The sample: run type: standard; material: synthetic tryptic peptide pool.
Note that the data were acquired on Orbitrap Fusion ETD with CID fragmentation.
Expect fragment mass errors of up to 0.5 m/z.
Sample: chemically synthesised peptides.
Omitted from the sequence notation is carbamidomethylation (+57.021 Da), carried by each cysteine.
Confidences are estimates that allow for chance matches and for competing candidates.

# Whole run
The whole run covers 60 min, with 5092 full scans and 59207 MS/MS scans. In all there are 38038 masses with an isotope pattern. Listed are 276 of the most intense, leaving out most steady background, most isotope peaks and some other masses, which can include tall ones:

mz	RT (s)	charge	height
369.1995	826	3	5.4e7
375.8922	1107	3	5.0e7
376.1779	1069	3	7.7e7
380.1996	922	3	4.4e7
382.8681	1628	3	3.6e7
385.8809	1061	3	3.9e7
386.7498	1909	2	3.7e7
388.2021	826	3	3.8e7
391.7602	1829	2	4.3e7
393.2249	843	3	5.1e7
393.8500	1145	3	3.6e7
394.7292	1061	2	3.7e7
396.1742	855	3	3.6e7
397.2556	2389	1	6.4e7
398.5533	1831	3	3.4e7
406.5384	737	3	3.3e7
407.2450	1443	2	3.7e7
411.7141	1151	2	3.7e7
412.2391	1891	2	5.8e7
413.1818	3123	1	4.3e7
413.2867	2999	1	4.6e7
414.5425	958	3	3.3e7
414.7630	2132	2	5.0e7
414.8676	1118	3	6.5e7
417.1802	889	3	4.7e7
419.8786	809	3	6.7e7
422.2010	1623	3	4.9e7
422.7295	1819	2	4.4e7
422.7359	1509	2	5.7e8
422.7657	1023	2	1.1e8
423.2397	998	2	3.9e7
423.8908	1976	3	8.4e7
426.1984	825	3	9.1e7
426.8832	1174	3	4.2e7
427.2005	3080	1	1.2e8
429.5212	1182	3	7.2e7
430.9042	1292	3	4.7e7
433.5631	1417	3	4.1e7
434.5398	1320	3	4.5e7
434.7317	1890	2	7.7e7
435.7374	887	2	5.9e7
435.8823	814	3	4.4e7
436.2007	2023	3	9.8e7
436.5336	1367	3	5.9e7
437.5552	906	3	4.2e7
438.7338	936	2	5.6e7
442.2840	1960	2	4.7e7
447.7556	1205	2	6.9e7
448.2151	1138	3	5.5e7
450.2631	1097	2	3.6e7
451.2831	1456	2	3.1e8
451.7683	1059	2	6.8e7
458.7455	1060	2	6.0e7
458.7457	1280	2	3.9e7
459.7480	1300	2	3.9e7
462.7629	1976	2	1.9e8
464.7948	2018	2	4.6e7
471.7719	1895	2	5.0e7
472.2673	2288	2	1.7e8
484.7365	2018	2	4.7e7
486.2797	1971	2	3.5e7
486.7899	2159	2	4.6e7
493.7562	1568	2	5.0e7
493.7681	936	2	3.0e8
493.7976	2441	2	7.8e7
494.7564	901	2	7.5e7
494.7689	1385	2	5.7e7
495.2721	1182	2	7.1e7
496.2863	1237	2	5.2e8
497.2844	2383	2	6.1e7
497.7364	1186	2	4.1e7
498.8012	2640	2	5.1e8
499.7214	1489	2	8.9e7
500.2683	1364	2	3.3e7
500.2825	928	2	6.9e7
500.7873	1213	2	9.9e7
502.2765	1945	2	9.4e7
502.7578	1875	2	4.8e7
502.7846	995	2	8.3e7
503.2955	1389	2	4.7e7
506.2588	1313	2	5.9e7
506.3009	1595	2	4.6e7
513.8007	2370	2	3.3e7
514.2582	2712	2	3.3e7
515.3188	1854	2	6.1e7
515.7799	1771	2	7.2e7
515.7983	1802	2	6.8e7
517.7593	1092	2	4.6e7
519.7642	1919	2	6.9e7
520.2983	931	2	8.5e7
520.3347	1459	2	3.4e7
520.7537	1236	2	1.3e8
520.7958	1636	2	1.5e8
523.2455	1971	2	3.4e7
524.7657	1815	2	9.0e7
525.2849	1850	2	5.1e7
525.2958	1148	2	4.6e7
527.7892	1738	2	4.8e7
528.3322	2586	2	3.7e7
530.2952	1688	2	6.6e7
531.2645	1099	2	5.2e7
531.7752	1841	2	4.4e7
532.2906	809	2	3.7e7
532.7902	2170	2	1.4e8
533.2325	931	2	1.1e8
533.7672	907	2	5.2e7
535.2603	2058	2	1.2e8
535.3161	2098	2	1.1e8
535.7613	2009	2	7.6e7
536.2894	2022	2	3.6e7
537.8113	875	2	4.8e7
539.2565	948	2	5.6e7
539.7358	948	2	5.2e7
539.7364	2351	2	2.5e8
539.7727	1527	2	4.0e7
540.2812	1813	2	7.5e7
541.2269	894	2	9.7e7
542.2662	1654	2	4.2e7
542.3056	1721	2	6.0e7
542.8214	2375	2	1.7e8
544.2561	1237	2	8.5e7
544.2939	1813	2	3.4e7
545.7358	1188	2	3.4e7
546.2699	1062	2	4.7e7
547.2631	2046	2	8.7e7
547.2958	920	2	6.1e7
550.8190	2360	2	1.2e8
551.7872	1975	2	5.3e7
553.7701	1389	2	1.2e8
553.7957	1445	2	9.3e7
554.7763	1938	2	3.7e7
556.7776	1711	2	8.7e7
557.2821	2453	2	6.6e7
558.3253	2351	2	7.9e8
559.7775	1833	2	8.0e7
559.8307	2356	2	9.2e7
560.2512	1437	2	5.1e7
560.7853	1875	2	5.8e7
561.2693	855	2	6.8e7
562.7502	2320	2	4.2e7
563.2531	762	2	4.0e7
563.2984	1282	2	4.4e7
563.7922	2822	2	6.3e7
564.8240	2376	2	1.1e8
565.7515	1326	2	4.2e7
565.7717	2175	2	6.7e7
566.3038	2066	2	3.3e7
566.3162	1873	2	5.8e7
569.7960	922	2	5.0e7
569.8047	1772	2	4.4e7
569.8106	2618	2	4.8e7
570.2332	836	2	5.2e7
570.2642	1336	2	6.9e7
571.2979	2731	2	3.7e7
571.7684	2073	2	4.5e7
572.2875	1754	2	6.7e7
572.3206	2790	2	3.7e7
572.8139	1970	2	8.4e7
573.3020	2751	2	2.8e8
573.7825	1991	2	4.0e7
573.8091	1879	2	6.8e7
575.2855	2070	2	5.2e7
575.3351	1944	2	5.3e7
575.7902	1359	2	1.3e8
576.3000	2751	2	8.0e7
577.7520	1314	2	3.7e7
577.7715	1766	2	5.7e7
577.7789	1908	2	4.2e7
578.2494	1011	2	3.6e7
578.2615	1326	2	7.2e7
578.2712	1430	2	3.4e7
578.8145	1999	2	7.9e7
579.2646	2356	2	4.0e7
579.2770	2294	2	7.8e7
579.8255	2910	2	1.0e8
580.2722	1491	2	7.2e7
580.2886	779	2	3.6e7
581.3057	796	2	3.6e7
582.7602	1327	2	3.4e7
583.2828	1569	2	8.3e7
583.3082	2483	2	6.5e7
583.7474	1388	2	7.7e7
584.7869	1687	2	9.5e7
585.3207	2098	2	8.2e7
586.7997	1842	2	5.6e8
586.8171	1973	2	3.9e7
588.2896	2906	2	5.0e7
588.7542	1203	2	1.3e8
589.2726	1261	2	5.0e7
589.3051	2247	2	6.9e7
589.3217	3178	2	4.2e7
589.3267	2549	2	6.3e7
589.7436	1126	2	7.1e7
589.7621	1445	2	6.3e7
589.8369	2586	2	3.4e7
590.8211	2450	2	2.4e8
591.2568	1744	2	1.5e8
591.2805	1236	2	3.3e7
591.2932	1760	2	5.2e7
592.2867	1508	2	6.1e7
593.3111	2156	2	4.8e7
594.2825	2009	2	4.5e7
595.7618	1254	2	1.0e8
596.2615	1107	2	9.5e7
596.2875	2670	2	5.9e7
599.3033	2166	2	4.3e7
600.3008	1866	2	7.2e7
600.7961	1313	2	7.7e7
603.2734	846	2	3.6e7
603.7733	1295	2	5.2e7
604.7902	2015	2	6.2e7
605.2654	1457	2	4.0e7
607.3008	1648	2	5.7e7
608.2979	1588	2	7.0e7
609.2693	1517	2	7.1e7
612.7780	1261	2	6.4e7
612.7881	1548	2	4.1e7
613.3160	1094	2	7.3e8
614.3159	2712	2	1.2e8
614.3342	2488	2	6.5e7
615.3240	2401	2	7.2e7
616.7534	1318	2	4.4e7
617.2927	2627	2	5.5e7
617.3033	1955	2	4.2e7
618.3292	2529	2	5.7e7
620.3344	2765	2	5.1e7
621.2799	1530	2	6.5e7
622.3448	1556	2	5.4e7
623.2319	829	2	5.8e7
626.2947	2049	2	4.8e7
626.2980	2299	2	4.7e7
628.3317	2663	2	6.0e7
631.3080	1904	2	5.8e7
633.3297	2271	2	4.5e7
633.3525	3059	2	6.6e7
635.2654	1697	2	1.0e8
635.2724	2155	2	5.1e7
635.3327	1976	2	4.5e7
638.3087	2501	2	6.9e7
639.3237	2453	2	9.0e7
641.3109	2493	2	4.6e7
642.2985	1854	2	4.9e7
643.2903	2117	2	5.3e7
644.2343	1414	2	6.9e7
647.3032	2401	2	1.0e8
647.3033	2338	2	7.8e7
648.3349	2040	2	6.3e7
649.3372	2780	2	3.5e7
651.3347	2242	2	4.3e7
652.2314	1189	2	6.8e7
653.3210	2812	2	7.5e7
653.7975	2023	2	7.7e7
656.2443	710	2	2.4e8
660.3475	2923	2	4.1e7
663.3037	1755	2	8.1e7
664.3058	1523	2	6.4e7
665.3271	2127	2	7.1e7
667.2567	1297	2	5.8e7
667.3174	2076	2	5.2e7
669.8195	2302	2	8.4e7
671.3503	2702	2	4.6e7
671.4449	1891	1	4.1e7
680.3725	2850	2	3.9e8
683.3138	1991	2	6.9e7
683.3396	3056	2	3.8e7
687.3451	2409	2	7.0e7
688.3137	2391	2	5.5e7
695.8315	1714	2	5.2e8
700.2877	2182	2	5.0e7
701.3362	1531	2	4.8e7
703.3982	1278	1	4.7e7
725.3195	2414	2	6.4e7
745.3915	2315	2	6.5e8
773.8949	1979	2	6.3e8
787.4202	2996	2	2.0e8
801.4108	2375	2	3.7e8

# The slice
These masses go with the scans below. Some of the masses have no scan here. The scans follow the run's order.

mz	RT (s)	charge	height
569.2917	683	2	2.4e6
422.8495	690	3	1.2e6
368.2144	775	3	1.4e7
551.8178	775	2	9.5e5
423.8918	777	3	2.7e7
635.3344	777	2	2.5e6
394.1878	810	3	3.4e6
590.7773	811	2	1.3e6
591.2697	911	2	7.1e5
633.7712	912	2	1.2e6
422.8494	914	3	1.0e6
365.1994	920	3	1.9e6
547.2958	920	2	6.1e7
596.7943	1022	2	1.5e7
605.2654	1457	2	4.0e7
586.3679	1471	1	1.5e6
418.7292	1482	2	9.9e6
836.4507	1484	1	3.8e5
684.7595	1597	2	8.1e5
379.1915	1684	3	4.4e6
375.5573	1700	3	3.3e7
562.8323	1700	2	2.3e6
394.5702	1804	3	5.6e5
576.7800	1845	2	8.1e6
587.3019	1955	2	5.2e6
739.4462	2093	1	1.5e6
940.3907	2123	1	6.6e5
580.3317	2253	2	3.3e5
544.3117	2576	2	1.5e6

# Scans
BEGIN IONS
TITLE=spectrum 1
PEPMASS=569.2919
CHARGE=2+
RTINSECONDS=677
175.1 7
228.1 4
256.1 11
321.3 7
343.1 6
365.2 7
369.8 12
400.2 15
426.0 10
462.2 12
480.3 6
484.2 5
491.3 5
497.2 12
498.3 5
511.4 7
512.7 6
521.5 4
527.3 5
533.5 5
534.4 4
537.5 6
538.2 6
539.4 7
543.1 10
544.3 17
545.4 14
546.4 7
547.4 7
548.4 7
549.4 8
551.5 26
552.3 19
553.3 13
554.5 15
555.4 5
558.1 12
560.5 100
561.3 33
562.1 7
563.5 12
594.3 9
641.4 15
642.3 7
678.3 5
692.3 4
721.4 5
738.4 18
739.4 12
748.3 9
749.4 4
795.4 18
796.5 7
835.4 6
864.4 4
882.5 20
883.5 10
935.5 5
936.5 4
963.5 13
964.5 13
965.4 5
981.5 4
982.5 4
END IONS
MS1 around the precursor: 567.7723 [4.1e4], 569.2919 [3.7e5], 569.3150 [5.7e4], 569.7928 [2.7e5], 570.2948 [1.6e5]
Assignments: 175.1 [y(1)+] | 321.3 [y(7)++] | 343.1 [b(3)+] | 369.8 [y(8)++] | 400.2 [b(4)+] | 480.3 [b(5)-NH3+] | 497.2 [b(5)+] | 498.3 [b(5)+ 13C] | 527.3 [y(6)-NH3+] | 544.3 [y(6)+] | 560.5 [p-H2O++] | 594.3 [b(6)+] | 641.4 [y(7)+] | 642.3 [y(7)+ 13C] | 721.4 [y(8)-NH3+] | 738.4 [y(8)+] | 748.3 [b(8)+] | 749.4 [b(8)+ 13C] | 795.4 [y(9)+] | 796.5 [y(9)+ 13C] | 935.5 [a(11)+] | 963.5 [b(11)+]
Proposed sequence: GERGPPGPAGSR - very strong, 98%

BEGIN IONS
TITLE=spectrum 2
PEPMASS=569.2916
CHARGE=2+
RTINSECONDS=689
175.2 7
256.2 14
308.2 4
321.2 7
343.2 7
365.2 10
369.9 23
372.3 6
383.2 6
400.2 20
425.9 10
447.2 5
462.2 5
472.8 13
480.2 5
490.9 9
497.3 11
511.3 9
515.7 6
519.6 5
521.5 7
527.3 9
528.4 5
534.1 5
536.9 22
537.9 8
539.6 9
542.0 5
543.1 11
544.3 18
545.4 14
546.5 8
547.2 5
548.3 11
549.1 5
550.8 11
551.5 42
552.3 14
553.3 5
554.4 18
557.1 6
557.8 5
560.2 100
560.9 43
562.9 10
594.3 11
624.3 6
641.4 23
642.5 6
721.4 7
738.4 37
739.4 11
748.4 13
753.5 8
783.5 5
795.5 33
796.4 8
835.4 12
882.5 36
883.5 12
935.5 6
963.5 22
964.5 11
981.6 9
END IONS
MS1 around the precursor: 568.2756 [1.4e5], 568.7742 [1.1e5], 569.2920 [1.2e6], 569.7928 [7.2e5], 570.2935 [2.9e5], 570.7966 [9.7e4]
Same precursor as scan 1 and at about the same time. Recurring here: that scan's b(11)+, y(1)+, y(6)+, y(7)+, y(7)++, y(8)+, y(8)++ and y(9)+.
Assignments: 175.2 [y(1)+] | 321.2 [y(7)++] | 343.2 [b(3)+] | 369.9 [y(8)++] | 383.2 [b(4)-NH3+] | 400.2 [b(4)+] | 480.2 [b(5)-NH3+] | 497.3 [b(5)+] | 544.3 [y(6)+] | 560.2 [p-H2O++] | 594.3 [b(6)+] | 624.3 [y(7)-NH3+] | 641.4 [y(7)+] | 642.5 [y(7)+ 13C] | 721.4 [y(8)-NH3+] | 738.4 [y(8)+] | 739.4 [y(8)+ 13C] | 748.4 [b(8)+] | 795.5 [y(9)+] | 796.4 [y(9)+ 13C] | 935.5 [a(11)+] | 963.5 [b(11)+] | 964.5 [b(11)+ 13C]
Proposed sequence: GERGPPGPAGSR - very strong, 98%

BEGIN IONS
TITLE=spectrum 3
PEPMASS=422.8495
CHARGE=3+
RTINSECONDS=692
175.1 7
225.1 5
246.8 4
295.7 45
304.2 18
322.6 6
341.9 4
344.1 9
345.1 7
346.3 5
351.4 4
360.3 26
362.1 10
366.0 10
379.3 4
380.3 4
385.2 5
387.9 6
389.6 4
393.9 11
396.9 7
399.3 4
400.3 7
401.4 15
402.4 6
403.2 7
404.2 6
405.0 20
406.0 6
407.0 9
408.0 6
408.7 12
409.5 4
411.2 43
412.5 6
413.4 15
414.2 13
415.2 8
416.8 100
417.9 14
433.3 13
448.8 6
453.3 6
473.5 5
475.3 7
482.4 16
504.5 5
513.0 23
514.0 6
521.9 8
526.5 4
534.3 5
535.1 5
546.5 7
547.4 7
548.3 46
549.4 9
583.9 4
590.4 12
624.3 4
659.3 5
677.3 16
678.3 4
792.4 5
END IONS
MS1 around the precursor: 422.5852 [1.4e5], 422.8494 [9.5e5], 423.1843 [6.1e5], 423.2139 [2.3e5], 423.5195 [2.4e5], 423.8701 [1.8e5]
Assignments: 175.1 [y(1)+] | 225.1 [b(2)+] | 295.7 [b(5)++] | 304.2 [y(2)+] | 344.1 [b(3)-H2O+] | 360.3 [b(6)++] | 362.1 [b(3)+] | 393.9 [y(9)+++] | 396.9 [y(6)++] | 408.7 [b(7)-H2O++] | 416.8 [p-H2O+++] | 433.3 [y(3)+] | 453.3 [y(7)++] | 475.3 [b(4)+] | 482.4 [b(8)++] | 513.0 [y(8)-H2O++] | 521.9 [y(8)++] | 548.3 [y(4)+] | 549.4 [y(4)+ 13C] | 590.4 [b(5)+ or y(9)++] | 677.3 [y(5)+] | 678.3 [y(5)+ 13C] | 792.4 [y(6)+]
Proposed sequence: SHHLDEDEER - very strong, 99%

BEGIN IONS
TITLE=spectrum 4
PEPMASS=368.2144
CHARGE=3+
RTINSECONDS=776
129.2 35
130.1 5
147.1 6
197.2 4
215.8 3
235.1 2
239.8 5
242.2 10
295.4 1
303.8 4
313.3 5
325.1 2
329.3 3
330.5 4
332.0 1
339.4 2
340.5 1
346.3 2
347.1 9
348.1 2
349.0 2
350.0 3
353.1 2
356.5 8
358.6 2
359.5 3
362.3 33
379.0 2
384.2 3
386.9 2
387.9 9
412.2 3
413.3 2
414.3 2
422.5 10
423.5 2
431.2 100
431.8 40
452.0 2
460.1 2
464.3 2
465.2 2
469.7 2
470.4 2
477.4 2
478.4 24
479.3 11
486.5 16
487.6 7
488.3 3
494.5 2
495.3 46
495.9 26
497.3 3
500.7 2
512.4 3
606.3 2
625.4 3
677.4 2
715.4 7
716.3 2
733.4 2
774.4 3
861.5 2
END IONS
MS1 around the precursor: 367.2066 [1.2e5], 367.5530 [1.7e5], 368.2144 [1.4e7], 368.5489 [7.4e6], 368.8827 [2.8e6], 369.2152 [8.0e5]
Assignments: 129.2 [y(1)-H2O+] | 147.1 [y(1)+] | 242.2 [b(2)+] | 303.8 [y(5)++] | 313.3 [b(6)++] | 339.4 [y(6)++] | 347.1 [y(3)+] | 362.3 [p-H2O+++] | 387.9 [y(7)++] | 422.5 [y(8)-H2O++] | 431.2 [y(8)++] | 478.4 [y(4)+] | 486.5 [y(9)-H2O++] | 495.3 [y(9)++] | 497.3 [b(5)+] | 606.3 [y(5)+] | 625.4 [b(6)+] | 677.4 [y(6)+] | 774.4 [y(7)+] | 861.5 [y(8)+]
Proposed sequence: IKSPAKMAEK - very strong, 99%

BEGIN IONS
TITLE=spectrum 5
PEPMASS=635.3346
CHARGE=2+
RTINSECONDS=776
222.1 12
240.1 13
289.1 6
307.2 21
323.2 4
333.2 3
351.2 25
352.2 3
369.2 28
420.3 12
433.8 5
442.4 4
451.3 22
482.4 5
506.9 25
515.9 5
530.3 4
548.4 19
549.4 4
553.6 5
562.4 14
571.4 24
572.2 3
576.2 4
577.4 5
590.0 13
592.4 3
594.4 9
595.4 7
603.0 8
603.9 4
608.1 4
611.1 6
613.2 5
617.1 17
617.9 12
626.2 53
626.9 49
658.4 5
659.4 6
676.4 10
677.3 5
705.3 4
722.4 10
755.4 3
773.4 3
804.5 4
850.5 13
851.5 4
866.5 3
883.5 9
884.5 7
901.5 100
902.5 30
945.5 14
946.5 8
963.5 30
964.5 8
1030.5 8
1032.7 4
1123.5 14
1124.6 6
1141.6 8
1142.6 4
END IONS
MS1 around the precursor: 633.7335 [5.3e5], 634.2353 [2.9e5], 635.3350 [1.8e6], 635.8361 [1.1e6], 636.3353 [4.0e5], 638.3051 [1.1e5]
Assignments: 222.1 [b(2)-H2O+] | 240.1 [b(2)+] | 289.1 [y(2)-H2O+] | 307.2 [y(2)+] | 351.2 [b(3)-H2O+] | 369.2 [b(3)+] | 420.3 [y(3)+] | 451.3 [y(7)++] | 506.9 [y(8)-H2O++] | 515.9 [y(8)++] | 530.3 [y(4)-H2O+] | 548.4 [y(4)+] | 549.4 [y(4)+ 13C] | 562.4 [b(9)++] | 576.2 [b(5)-H2O+] | 577.4 [b(5)-NH3+] | 594.4 [b(5)+] | 626.2 [p-H2O++] | 658.4 [y(5)-H2O+] | 659.4 [y(5)-NH3+] | 676.4 [y(5)+] | 677.3 [y(5)+ 13C] | 705.3 [b(6)-NH3+] | 722.4 [b(6)+] | 804.5 [y(6)+] | 850.5 [b(7)+] | 851.5 [b(7)+ 13C] | 883.5 [y(7)-H2O+] | 901.5 [y(7)+] | 902.5 [y(7)+ 13C] | 945.5 [b(8)-H2O+] | 963.5 [b(8)+] | 964.5 [b(8)+ 13C] | 1030.5 [y(8)+] | 1123.5 [b(9)+] | 1124.6 [b(9)+ 13C] | 1141.6 [y(9)-NH3+] | 1142.6 [y(9)-NH3+ 13C]
Proposed sequence: (-17.03)-QKEPQQKICK - very strong, 99%

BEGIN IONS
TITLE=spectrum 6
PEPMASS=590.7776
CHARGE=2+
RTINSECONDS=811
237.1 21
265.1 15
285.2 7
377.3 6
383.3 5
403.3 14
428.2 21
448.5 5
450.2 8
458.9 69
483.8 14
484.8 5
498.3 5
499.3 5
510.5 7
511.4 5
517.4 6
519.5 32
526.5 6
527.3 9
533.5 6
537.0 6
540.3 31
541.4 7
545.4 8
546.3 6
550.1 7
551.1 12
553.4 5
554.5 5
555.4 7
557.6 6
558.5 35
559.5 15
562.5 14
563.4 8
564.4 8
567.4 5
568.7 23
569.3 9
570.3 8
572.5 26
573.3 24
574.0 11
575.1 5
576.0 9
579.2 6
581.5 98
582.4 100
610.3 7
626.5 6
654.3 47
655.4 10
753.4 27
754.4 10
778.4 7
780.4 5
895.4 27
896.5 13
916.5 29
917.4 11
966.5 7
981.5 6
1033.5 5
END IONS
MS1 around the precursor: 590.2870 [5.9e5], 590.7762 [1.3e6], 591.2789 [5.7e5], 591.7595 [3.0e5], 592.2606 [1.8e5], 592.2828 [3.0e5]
Assignments: 237.1 [a(2)+] | 265.1 [b(2)+] | 377.3 [y(6)++] | 403.3 [y(3)+] | 428.2 [b(3)+] | 458.9 [y(7)++] | 527.3 [b(4)+] | 540.3 [y(4)+] | 541.4 [y(4)+ 13C] | 581.5 [p-H2O++] | 654.3 [y(5)+] | 655.4 [y(5)+ 13C] | 753.4 [y(6)+] | 754.4 [y(6)+ 13C] | 778.4 [b(6)+] | 916.5 [y(7)+] | 917.4 [y(7)+ 13C]
Proposed sequence: TYYVNHNNR - very strong, 98%

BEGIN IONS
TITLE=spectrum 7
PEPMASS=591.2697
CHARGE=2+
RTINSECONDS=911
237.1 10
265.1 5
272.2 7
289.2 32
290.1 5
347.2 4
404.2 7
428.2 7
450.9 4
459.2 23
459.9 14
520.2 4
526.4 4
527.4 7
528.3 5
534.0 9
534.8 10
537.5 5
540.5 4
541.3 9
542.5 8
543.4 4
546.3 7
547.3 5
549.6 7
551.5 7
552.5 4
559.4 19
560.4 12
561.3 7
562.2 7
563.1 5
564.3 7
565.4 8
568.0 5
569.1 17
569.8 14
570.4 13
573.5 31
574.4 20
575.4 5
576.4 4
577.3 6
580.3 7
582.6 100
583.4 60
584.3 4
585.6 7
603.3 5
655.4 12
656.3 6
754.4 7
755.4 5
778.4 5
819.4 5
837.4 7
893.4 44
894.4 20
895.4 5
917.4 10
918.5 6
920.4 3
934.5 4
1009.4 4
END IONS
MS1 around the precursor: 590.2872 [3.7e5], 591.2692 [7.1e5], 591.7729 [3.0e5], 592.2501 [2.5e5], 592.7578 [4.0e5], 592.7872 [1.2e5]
Against scan 6, this peptide measures about 0.98 Da heavier. The peaks in common include scan 6's b(2)+, b(3)+, b(4)+, b(6)+ and y(7)++.
Assignments: 237.1 [a(2)+] | 265.1 [b(2)+] | 272.2 [y(2)-NH3+] | 289.2 [y(2)+] | 404.2 [y(3)+] | 428.2 [b(3)+] | 459.2 [y(7)++] | 527.4 [b(4)+] | 541.3 [y(4)+] | 582.6 [p-H2O++] | 655.4 [y(5)+] | 656.3 [y(5)+ 13C] | 754.4 [y(6)+] | 778.4 [b(6)+] | 893.4 [b(7)+] | 894.4 [b(7)+ 13C] | 917.4 [y(7)+] | 918.5 [y(7)+ 13C]
Proposed sequence: TYYVNHN(+0.98)NR - very strong, 98%

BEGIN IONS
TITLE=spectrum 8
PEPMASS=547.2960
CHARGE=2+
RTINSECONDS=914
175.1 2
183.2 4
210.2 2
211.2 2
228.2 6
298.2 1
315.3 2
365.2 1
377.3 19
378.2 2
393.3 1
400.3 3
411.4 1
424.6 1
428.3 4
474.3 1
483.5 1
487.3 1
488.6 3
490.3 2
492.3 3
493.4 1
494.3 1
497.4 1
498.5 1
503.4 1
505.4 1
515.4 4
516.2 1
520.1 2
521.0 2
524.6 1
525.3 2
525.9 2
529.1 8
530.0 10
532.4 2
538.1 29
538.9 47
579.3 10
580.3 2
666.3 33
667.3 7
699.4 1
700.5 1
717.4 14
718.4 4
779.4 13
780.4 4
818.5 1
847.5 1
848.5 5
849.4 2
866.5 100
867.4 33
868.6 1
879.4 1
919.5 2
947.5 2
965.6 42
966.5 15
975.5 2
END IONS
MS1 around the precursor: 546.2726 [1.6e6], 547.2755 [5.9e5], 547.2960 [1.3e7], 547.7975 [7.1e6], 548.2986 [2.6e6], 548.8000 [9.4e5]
Assignments: 211.2 [b(2)-NH3+] | 228.2 [b(2)+] | 377.3 [y(3)+] | 378.2 [y(3)+ 13C] | 400.3 [a(4)+] | 428.3 [b(4)+] | 492.3 [y(4)+] | 493.4 [y(4)+ 13C] | 515.4 [b(5)+] | 516.2 [b(5)+ 13C] | 538.1 [p-H2O++] | 579.3 [y(5)+] | 580.3 [y(5)+ 13C] | 666.3 [y(6)+] | 667.3 [y(6)+ 13C] | 717.4 [b(7)+] | 718.4 [b(7)+ 13C] | 779.4 [y(7)+] | 780.4 [y(7)+ 13C] | 848.5 [y(8)-H2O+] | 866.5 [y(8)+] | 867.4 [y(8)+ 13C] | 965.6 [y(9)+] | 966.5 [y(9)+ 13C]
Proposed sequence: KVSLSSDTTR - very strong, 99%

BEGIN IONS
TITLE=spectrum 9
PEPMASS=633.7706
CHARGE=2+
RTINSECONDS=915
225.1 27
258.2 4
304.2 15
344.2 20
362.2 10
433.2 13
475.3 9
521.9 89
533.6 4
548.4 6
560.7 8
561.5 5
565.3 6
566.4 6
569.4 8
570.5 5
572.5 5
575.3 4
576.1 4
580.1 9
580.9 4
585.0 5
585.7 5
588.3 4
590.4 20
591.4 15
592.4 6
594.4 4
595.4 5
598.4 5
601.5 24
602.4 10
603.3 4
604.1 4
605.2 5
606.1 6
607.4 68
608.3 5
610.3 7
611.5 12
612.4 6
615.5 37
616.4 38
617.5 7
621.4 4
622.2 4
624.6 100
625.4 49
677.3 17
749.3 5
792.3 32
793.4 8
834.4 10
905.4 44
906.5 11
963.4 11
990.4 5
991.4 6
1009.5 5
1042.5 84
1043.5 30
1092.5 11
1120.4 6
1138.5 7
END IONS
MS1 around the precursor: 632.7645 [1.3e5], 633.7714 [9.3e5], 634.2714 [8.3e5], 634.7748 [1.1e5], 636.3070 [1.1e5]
The same neutral mass as scan 3, at another charge, but 4 min later. The peaks in common include that scan's b(3)+, b(4)+, y(2)+, y(3)+, y(4)+, y(5)+, y(6)+ and y(8)++.
Assignments: 225.1 [b(2)+] | 304.2 [y(2)+] | 344.2 [b(3)-H2O+] | 362.2 [b(3)+] | 433.2 [y(3)+] | 475.3 [b(4)+] | 521.9 [y(8)++] | 548.4 [y(4)+] | 590.4 [y(9)++ or b(5)+] | 624.6 [p-H2O++] | 677.3 [y(5)+] | 792.3 [y(6)+] | 793.4 [y(6)+ 13C] | 834.4 [b(7)+] | 905.4 [y(7)+] | 906.5 [y(7)+ 13C] | 963.4 [b(8)+] | 1042.5 [y(8)+] | 1043.5 [y(8)+ 13C] | 1092.5 [b(9)+]
Proposed sequence: SHHLDEDEER - very strong, 99%

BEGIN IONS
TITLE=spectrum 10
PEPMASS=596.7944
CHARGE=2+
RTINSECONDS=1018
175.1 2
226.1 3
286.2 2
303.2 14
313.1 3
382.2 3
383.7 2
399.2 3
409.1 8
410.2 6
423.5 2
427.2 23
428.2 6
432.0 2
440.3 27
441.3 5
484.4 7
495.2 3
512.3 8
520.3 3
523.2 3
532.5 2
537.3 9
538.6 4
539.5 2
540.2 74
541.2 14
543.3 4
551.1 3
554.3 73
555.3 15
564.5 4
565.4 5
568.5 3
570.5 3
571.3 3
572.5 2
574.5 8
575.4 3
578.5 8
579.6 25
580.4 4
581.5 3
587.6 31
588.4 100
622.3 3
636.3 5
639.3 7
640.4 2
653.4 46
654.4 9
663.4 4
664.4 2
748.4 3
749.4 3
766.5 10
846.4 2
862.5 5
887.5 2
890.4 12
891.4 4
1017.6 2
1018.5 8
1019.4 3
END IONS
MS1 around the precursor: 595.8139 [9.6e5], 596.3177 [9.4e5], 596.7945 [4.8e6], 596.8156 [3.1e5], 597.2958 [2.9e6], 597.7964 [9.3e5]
Assignments: 175.1 [y(1)+] | 226.1 [b(2)+] | 286.2 [y(2)-NH3+] | 303.2 [y(2)+] | 313.1 [b(3)+] | 383.7 [y(6)++] | 399.2 [a(4)+] | 409.1 [b(4)-H2O+] | 427.2 [b(4)+] | 428.2 [b(4)+ 13C] | 440.3 [y(3)+] | 441.3 [y(3)+ 13C] | 512.3 [a(5)+] | 523.2 [b(5)-NH3+] | 537.3 [y(4)-NH3+] | 540.2 [b(5)+] | 541.2 [b(5)+ 13C] | 554.3 [y(4)+] | 555.3 [y(4)+ 13C] | 587.6 [p-H2O++] | 622.3 [b(6)-NH3+] | 636.3 [y(5)-NH3+] | 639.3 [b(6)+] | 640.4 [b(6)+ 13C] | 653.4 [y(5)+] | 654.4 [y(5)+ 13C] | 749.4 [y(6)-NH3+] | 766.5 [y(6)+] | 890.4 [b(8)+] | 891.4 [b(8)+ 13C] | 1018.5 [b(9)+] | 1019.4 [b(9)+ 13C]
Proposed sequence: (-17.03)-QNSNLVNHQR - very strong, 99%

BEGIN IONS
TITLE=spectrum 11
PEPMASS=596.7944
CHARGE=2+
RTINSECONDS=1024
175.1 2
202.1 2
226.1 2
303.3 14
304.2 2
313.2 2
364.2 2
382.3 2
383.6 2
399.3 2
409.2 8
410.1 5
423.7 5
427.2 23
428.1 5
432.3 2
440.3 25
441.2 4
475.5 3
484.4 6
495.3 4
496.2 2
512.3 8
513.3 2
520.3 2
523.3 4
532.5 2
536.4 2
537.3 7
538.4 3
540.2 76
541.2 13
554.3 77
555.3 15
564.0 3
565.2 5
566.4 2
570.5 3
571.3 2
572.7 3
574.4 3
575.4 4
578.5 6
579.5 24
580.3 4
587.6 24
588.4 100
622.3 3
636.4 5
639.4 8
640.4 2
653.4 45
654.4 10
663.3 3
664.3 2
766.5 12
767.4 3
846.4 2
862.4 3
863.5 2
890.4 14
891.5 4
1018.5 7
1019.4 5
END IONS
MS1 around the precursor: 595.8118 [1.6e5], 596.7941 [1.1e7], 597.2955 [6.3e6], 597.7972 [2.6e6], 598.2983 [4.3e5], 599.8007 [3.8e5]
Same precursor as scan 10 and at about the same time. Shared peaks include that scan's b(6)+, b(8)+, b(9)+, y(2)+, y(3)+, y(4)+, y(5)+ and y(6)+.
Assignments: 226.1 [b(2)+] | 303.3 [y(2)+] | 313.2 [b(3)+] | 399.3 [a(4)+] | 409.2 [b(4)-H2O+] | 427.2 [b(4)+] | 428.1 [b(4)+ 13C] | 440.3 [y(3)+] | 441.2 [y(3)+ 13C] | 484.4 [y(8)++] | 512.3 [a(5)+] | 523.3 [b(5)-NH3+] | 537.3 [y(4)-NH3+] | 538.4 [y(4)-NH3+ 13C] | 540.2 [b(5)+] | 541.2 [b(5)+ 13C] | 554.3 [y(4)+] | 555.3 [y(4)+ 13C] | 587.6 [p-H2O++] | 622.3 [b(6)-NH3+] | 636.4 [y(5)-NH3+] | 639.4 [b(6)+] | 640.4 [b(6)+ 13C] | 653.4 [y(5)+] | 654.4 [y(5)+ 13C] | 766.5 [y(6)+] | 767.4 [y(6)+ 13C] | 890.4 [b(8)+] | 891.5 [b(8)+ 13C] | 1018.5 [b(9)+] | 1019.4 [b(9)+ 13C]
Proposed sequence: (-17.03)-QNSNLVNHQR - very strong, 99%

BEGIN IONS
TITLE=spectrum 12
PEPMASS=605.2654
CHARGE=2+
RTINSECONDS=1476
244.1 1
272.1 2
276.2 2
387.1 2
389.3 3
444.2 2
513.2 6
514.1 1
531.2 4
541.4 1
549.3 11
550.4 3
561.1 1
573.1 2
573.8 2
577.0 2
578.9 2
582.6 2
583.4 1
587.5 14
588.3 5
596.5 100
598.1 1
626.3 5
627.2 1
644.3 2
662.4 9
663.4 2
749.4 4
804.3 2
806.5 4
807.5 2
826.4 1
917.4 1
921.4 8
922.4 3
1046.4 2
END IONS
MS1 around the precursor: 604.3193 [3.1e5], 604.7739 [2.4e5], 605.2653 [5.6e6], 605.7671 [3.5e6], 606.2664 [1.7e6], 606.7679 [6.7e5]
Assignments: 272.1 [b(2)-NH3+] | 276.2 [y(2)+] | 387.1 [b(3)-NH3+] | 389.3 [y(3)+] | 444.2 [b(4)-NH3+] | 549.3 [y(4)+] | 550.4 [y(4)+ 13C] | 596.5 [p-H2O++] | 662.4 [y(5)+] | 663.4 [y(5)+ 13C] | 749.4 [y(6)+] | 804.3 [b(7)-NH3+] | 806.5 [y(7)+] | 807.5 [y(7)+ 13C] | 921.4 [y(8)+] | 922.4 [y(8)+ 13C] | 1046.4 [b(9)-NH3+]
Proposed sequence: QCN(+0.98)GSLCLEK - very strong, 99%

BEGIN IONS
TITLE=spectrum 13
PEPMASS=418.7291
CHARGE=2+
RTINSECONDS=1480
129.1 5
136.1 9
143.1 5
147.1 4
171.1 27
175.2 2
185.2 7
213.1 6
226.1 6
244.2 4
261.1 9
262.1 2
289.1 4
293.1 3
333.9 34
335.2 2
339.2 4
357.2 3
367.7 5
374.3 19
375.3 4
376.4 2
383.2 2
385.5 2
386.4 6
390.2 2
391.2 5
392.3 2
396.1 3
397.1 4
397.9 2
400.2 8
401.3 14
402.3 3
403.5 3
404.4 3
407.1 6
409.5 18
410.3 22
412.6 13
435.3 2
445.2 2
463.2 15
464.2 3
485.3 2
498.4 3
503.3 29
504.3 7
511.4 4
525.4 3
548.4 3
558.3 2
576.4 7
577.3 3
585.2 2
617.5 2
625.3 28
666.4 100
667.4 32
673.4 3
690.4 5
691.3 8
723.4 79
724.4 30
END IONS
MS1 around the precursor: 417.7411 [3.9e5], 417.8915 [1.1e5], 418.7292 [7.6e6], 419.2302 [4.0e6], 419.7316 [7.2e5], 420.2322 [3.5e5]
Assignments: 129.1 [y(1)-H2O+] | 136.1 [Imm-Y] | 143.1 [a(2)+] | 147.1 [y(1)+] | 171.1 [b(2)+] | 244.2 [y(2)-NH3+] | 261.1 [y(2)+] | 333.9 [y(5)++] | 357.2 [y(3)-NH3+] | 374.3 [y(3)+] | 375.3 [y(3)+ 13C] | 409.5 [p-H2O++] | 435.3 [a(4)+] | 445.2 [b(4)-H2O+] | 463.2 [b(4)+] | 464.2 [b(4)+ 13C] | 485.3 [y(4)-H2O+] | 503.3 [y(4)+] | 504.3 [y(4)+ 13C] | 558.3 [b(5)-H2O+] | 576.4 [b(5)+] | 577.3 [b(5)+ 13C] | 666.4 [y(5)+] | 667.4 [y(5)+ 13C] | 673.4 [b(6)-NH3+] | 690.4 [b(6)+] | 723.4 [y(6)+] | 724.4 [y(6)+ 13C]
Proposed sequence: LGYEINK - very strong, 99%

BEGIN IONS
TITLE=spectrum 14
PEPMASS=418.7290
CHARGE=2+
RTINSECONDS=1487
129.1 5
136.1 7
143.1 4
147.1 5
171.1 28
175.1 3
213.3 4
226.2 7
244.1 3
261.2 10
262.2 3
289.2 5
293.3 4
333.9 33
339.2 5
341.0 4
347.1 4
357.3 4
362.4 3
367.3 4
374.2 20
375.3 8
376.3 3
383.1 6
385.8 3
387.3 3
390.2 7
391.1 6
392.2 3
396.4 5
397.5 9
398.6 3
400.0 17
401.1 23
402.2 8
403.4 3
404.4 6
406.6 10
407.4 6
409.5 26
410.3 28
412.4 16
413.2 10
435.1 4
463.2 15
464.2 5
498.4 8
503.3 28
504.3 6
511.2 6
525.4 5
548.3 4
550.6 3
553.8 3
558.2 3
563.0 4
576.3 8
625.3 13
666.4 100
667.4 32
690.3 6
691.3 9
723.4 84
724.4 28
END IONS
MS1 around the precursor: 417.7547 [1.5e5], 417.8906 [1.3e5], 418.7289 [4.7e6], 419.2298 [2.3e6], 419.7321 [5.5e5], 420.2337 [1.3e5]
The same precursor as scan 13 and at about the same time. The peaks in common include scan 13's b(6)+, y(1)+, y(2)+, y(3)+, y(4)+, y(5)+, y(5)++ and y(6)+.
Assignments: 136.1 [Imm-Y] | 143.1 [a(2)+] | 147.1 [y(1)+] | 171.1 [b(2)+] | 244.1 [y(2)-NH3+] | 261.2 [y(2)+] | 333.9 [y(5)++] | 374.2 [y(3)+] | 463.2 [b(4)+] | 464.2 [b(4)+ 13C] | 503.3 [y(4)+] | 504.3 [y(4)+ 13C] | 548.3 [a(5)+] | 558.2 [b(5)-H2O+] | 576.3 [b(5)+] | 666.4 [y(5)+] | 667.4 [y(5)+ 13C] | 690.3 [b(6)+] | 723.4 [y(6)+] | 724.4 [y(6)+ 13C]
Proposed sequence: LGYEINK - very strong, 99%

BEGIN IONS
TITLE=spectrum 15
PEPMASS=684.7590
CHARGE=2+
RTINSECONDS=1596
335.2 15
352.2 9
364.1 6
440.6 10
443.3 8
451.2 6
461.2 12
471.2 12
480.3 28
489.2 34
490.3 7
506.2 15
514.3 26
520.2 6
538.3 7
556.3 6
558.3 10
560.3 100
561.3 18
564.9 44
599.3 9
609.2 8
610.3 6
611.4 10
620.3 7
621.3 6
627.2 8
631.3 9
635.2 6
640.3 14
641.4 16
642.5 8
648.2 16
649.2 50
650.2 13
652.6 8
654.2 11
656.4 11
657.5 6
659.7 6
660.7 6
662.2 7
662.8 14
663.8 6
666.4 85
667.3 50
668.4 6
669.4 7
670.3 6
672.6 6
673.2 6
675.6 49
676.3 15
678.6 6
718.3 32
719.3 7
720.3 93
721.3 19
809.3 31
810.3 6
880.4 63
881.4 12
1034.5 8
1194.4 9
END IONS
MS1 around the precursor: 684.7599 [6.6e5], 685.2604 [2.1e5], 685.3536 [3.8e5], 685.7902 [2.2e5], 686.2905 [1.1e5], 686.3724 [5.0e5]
Assignments: 335.2 [y(2)+] | 461.2 [a(4)+] | 471.2 [b(4)-H2O+] | 489.2 [b(4)+] | 490.3 [b(4)+ 13C] | 514.3 [y(7)++] | 560.3 [y(4)+] | 561.3 [y(4)+ 13C] | 564.9 [y(8)++] | 631.3 [b(5)-H2O+] | 649.2 [b(5)+] | 650.2 [b(5)+ 13C] | 675.6 [p-H2O++] | 720.3 [y(5)+] | 721.3 [y(5)+ 13C] | 809.3 [b(6)+] | 810.3 [b(6)+ 13C] | 880.4 [y(6)+] | 881.4 [y(6)+ 13C] | 1034.5 [b(8)+] | 1194.4 [b(9)+]
Proposed sequence: (-17.03)-QETFCCPQCR - very strong, 99%

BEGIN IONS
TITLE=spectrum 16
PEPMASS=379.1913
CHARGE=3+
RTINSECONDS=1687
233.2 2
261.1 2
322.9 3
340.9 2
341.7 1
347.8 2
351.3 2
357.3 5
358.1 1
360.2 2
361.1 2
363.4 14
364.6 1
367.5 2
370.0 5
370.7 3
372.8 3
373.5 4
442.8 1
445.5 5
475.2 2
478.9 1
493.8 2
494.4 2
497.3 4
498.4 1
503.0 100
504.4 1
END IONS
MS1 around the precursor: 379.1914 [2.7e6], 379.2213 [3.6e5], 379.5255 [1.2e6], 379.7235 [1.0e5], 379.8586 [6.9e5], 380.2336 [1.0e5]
Assignments: 322.9 [y(5)++] | 361.1 [b(3)+] | 503.0 [y(8)++]
Proposed sequence: MNDMLDRIK - weak, 50%

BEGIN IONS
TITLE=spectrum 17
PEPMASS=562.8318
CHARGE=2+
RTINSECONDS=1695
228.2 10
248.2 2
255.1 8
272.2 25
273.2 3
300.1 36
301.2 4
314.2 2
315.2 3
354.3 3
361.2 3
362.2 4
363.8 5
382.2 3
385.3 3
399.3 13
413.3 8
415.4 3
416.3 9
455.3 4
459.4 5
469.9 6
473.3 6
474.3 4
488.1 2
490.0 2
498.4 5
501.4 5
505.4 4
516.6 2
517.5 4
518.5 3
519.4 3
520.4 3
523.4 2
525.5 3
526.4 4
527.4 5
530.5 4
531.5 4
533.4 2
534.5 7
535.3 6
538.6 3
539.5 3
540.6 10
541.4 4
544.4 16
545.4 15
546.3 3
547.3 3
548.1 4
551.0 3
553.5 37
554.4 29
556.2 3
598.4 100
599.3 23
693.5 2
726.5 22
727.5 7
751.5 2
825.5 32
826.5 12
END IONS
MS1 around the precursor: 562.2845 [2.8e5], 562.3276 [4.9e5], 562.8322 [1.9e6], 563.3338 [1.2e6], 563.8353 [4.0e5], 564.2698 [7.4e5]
Assignments: 228.2 [y(2)-H2O+] | 272.2 [a(2)+] | 300.1 [b(2)+] | 315.2 [y(3)-H2O+] | 399.3 [b(3)+] | 413.3 [y(8)++] | 501.4 [y(5)+] | 527.4 [b(4)+] | 553.5 [p-H2O++] | 598.4 [y(6)+] | 599.3 [y(6)+ 13C] | 693.5 [a(6)+] | 726.5 [y(7)+] | 727.5 [y(7)+ 13C] | 825.5 [y(8)+] | 826.5 [y(8)+ 13C]
Proposed sequence: WIVKPPASAR - very strong, 98%

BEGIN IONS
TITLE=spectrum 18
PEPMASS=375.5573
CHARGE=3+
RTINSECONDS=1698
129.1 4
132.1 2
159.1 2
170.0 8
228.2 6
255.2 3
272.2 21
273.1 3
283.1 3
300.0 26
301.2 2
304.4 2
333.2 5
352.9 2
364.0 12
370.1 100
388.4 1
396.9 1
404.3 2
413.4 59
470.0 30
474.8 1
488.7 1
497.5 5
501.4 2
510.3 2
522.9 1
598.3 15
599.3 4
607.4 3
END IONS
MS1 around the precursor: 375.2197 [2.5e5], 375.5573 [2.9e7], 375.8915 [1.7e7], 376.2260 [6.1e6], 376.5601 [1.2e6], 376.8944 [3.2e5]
Same neutral mass as scan 17, in a different charge state and at about the same time. Recurring here: scan 17's y(5)+, y(6)+ and y(8)++.
Assignments: 228.2 [y(2)-H2O+] | 272.2 [a(2)+] | 300.0 [y(6)++] | 333.2 [y(3)+] | 364.0 [y(7)++] | 413.4 [y(8)++] | 470.0 [y(9)++] | 501.4 [y(5)+] | 510.3 [b(4)-NH3+] | 598.3 [y(6)+] | 599.3 [y(6)+ 13C] | 607.4 [b(5)-NH3+]
Proposed sequence: WIVKPPASAR - very strong, 99%

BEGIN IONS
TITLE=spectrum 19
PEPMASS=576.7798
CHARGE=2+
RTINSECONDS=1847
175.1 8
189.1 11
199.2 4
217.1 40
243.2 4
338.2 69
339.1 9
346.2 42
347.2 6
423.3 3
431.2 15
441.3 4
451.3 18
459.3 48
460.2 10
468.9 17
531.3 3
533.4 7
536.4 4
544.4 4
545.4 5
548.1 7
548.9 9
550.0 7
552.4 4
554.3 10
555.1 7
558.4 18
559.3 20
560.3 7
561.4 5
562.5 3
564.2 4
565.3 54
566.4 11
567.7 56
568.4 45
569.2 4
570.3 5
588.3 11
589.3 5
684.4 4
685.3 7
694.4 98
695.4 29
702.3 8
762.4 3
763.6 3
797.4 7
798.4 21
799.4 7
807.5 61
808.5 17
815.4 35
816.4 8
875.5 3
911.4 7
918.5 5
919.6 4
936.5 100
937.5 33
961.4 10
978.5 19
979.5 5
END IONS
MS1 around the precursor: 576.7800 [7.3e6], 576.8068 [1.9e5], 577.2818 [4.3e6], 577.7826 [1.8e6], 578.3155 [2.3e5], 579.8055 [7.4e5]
Assignments: 175.1 [y(1)+] | 189.1 [a(2)+] | 199.2 [b(2)-H2O+] | 217.1 [b(2)+] | 338.2 [y(2)+] | 346.2 [b(3)+] | 431.2 [a(4)+] | 441.3 [b(4)-H2O+] | 451.3 [y(3)+] | 459.3 [b(4)+] | 460.2 [b(4)+ 13C] | 468.9 [y(7)++] | 533.4 [y(8)++] | 565.3 [y(4)+] | 566.4 [y(4)+ 13C] | 567.7 [p-H2O++] | 570.3 [b(5)-H2O+] | 588.3 [b(5)+] | 589.3 [b(5)+ 13C] | 684.4 [b(6)-H2O+] | 685.3 [b(6)-NH3+] | 694.4 [y(5)+] | 695.4 [y(5)+ 13C] | 702.3 [b(6)+] | 797.4 [b(7)-H2O+] | 798.4 [b(7)-NH3+] | 799.4 [b(7)-NH3+ 13C] | 807.5 [y(6)+] | 808.5 [y(6)+ 13C] | 815.4 [b(7)+] | 816.4 [b(7)+ 13C] | 918.5 [y(7)-H2O+] | 936.5 [y(7)+] | 937.5 [y(7)+ 13C] | 961.4 [b(8)-NH3+] | 978.5 [b(8)+] | 979.5 [b(8)+ 13C]
Proposed sequence: SEEIENLYR - very strong, 99%

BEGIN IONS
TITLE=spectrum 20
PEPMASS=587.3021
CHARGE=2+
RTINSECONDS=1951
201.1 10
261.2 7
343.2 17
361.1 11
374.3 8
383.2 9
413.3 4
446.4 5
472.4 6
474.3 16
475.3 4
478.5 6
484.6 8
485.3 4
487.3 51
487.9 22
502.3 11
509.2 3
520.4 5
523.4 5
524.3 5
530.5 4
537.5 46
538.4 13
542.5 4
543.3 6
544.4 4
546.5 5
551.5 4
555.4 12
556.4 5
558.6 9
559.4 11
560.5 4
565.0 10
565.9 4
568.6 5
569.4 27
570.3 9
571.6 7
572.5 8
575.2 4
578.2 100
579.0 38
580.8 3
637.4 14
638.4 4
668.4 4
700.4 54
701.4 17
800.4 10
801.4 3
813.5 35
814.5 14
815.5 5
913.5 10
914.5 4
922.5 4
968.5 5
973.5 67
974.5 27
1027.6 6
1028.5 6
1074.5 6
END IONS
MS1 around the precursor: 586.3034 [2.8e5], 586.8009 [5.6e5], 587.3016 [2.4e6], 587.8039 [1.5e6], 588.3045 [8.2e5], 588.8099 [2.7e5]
Assignments: 201.1 [b(2)+] | 261.2 [y(2)+] | 343.2 [b(3)-H2O+] | 361.1 [b(3)+] | 374.3 [y(3)+] | 474.3 [b(4)+] | 475.3 [b(4)+ 13C] | 487.3 [y(7)++] | 520.4 [y(4)-NH3+] | 537.5 [y(4)+ or y(8)++] | 578.2 [p-H2O++] | 637.4 [b(5)+] | 638.4 [b(5)+ 13C] | 700.4 [y(5)+] | 701.4 [y(5)+ 13C] | 800.4 [b(6)+] | 801.4 [b(6)+ 13C] | 813.5 [y(6)+] | 814.5 [y(6)+ 13C] | 913.5 [b(7)+] | 914.5 [b(7)+ 13C] | 973.5 [y(7)+] | 974.5 [y(7)+ 13C] | 1027.6 [b(8)+] | 1074.5 [y(8)+]
Proposed sequence: VTCIYYLNK - very strong, 99%

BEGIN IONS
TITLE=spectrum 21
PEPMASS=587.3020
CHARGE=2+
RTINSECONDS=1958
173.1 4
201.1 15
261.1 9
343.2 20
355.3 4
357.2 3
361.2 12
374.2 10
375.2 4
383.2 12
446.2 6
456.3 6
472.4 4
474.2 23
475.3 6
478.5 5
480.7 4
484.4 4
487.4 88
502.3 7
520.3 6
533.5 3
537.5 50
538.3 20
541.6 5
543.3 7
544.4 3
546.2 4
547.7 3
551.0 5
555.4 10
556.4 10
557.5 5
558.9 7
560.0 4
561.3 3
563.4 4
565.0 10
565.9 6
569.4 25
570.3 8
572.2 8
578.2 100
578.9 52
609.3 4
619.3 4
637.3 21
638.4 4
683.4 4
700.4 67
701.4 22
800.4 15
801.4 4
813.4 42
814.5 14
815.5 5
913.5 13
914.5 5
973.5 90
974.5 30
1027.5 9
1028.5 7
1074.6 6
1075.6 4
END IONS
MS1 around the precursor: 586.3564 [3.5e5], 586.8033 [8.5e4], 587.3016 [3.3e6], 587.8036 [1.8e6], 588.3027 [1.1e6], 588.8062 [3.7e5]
Same precursor as scan 20 and at about the same time. The peaks in common include scan 20's b(8)+, y(2)+, y(3)+, y(5)+, y(6)+, y(7)+, y(7)++ and y(8)+.
Assignments: 173.1 [a(2)+] | 201.1 [b(2)+] | 261.1 [y(2)+] | 343.2 [b(3)-H2O+] | 357.2 [y(3)-NH3+] | 361.2 [b(3)+] | 374.2 [y(3)+] | 446.2 [a(4)+] | 456.3 [b(4)-H2O+] | 474.2 [b(4)+] | 475.3 [b(4)+ 13C] | 487.4 [y(7)++] | 520.3 [y(4)-NH3+] | 537.5 [y(4)+] | 538.3 [y(4)+ 13C] | 578.2 [p-H2O++] | 609.3 [a(5)+] | 619.3 [b(5)-H2O+] | 637.3 [b(5)+] | 638.4 [b(5)+ 13C] | 683.4 [y(5)-NH3+] | 700.4 [y(5)+] | 701.4 [y(5)+ 13C] | 800.4 [b(6)+] | 801.4 [b(6)+ 13C] | 813.4 [y(6)+] | 814.5 [y(6)+ 13C] | 913.5 [b(7)+] | 914.5 [b(7)+ 13C] | 973.5 [y(7)+] | 974.5 [y(7)+ 13C] | 1027.5 [b(8)+] | 1028.5 [b(8)+ 13C] | 1074.6 [y(8)+] | 1075.6 [y(8)+ 13C]
Proposed sequence: VTCIYYLNK - very strong, 99%

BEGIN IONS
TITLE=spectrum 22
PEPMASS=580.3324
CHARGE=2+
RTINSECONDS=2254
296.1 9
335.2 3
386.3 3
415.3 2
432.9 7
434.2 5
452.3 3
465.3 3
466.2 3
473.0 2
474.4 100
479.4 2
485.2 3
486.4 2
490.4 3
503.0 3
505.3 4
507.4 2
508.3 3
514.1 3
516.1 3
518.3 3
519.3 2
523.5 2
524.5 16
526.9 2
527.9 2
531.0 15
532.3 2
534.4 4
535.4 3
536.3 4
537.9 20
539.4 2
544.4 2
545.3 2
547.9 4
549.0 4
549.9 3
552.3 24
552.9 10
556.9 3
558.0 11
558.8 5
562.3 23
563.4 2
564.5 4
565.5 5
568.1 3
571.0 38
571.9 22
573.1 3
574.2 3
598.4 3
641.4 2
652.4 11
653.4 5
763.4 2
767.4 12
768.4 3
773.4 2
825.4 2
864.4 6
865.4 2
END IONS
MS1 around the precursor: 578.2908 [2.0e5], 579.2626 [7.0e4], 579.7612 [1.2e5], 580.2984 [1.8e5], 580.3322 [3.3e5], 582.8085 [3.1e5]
Assignments: none made
Proposed sequence: no reliable match

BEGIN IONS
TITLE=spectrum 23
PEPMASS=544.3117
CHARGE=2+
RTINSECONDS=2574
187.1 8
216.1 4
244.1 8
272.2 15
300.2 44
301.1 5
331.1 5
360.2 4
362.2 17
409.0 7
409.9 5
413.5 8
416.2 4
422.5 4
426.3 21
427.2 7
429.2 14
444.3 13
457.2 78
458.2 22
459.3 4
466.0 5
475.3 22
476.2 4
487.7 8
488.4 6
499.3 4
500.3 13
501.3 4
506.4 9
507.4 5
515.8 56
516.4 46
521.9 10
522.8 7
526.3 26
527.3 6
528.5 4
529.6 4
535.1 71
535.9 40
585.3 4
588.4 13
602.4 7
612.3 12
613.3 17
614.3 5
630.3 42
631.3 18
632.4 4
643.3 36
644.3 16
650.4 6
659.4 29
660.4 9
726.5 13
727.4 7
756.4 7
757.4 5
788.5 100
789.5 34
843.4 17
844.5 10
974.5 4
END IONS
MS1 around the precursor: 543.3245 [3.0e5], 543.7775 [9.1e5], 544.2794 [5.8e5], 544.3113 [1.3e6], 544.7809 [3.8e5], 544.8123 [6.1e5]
Assignments: 272.2 [a(2)+] | 300.2 [b(2)+] | 362.2 [y(3)+] | 429.2 [b(3)+] | 475.3 [y(4)+] | 476.2 [y(4)+ 13C] | 500.3 [b(4)+] | 501.3 [b(4)+ 13C] | 535.1 [p-H2O++] | 585.3 [a(5)+] | 588.4 [y(5)+] | 613.3 [b(5)+] | 614.3 [b(5)+ 13C] | 659.4 [y(6)+] | 660.4 [y(6)+ 13C] | 726.5 [b(6)+] | 727.4 [b(6)+ 13C] | 788.5 [y(7)+] | 789.5 [y(7)+ 13C] | 974.5 [y(8)+]
Proposed sequence: LWEALLNTK - very strong, 99%

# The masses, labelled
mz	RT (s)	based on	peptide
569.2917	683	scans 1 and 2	GERGPPGPAGSR
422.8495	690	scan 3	SHHLDEDEER
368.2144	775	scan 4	IKSPAKMAEK
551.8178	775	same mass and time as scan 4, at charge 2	IKSPAKMAEK
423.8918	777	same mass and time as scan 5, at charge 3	(-17.03)-QKEPQQKICK
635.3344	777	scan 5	(-17.03)-QKEPQQKICK
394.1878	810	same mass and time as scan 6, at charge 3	TYYVNHNNR
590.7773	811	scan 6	TYYVNHNNR
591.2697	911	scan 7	TYYVNHN(+0.98)NR
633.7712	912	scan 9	SHHLDEDEER
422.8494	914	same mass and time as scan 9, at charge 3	SHHLDEDEER
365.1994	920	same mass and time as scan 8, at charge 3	KVSLSSDTTR
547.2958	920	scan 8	KVSLSSDTTR
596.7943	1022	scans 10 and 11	(-17.03)-QNSNLVNHQR
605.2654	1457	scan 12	QCN(+0.98)GSLCLEK
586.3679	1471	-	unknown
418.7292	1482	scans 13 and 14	LGYEINK
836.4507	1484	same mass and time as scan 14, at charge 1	LGYEINK
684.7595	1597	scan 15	(-17.03)-QETFCCPQCR
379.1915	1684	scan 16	MNDMLDRIK (only a guess)
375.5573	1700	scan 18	WIVKPPASAR
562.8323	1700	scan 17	WIVKPPASAR
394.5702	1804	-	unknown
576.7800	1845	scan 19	SEEIENLYR
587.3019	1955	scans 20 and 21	VTCIYYLNK
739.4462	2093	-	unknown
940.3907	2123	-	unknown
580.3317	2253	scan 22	unknown
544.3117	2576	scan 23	LWEALLNTK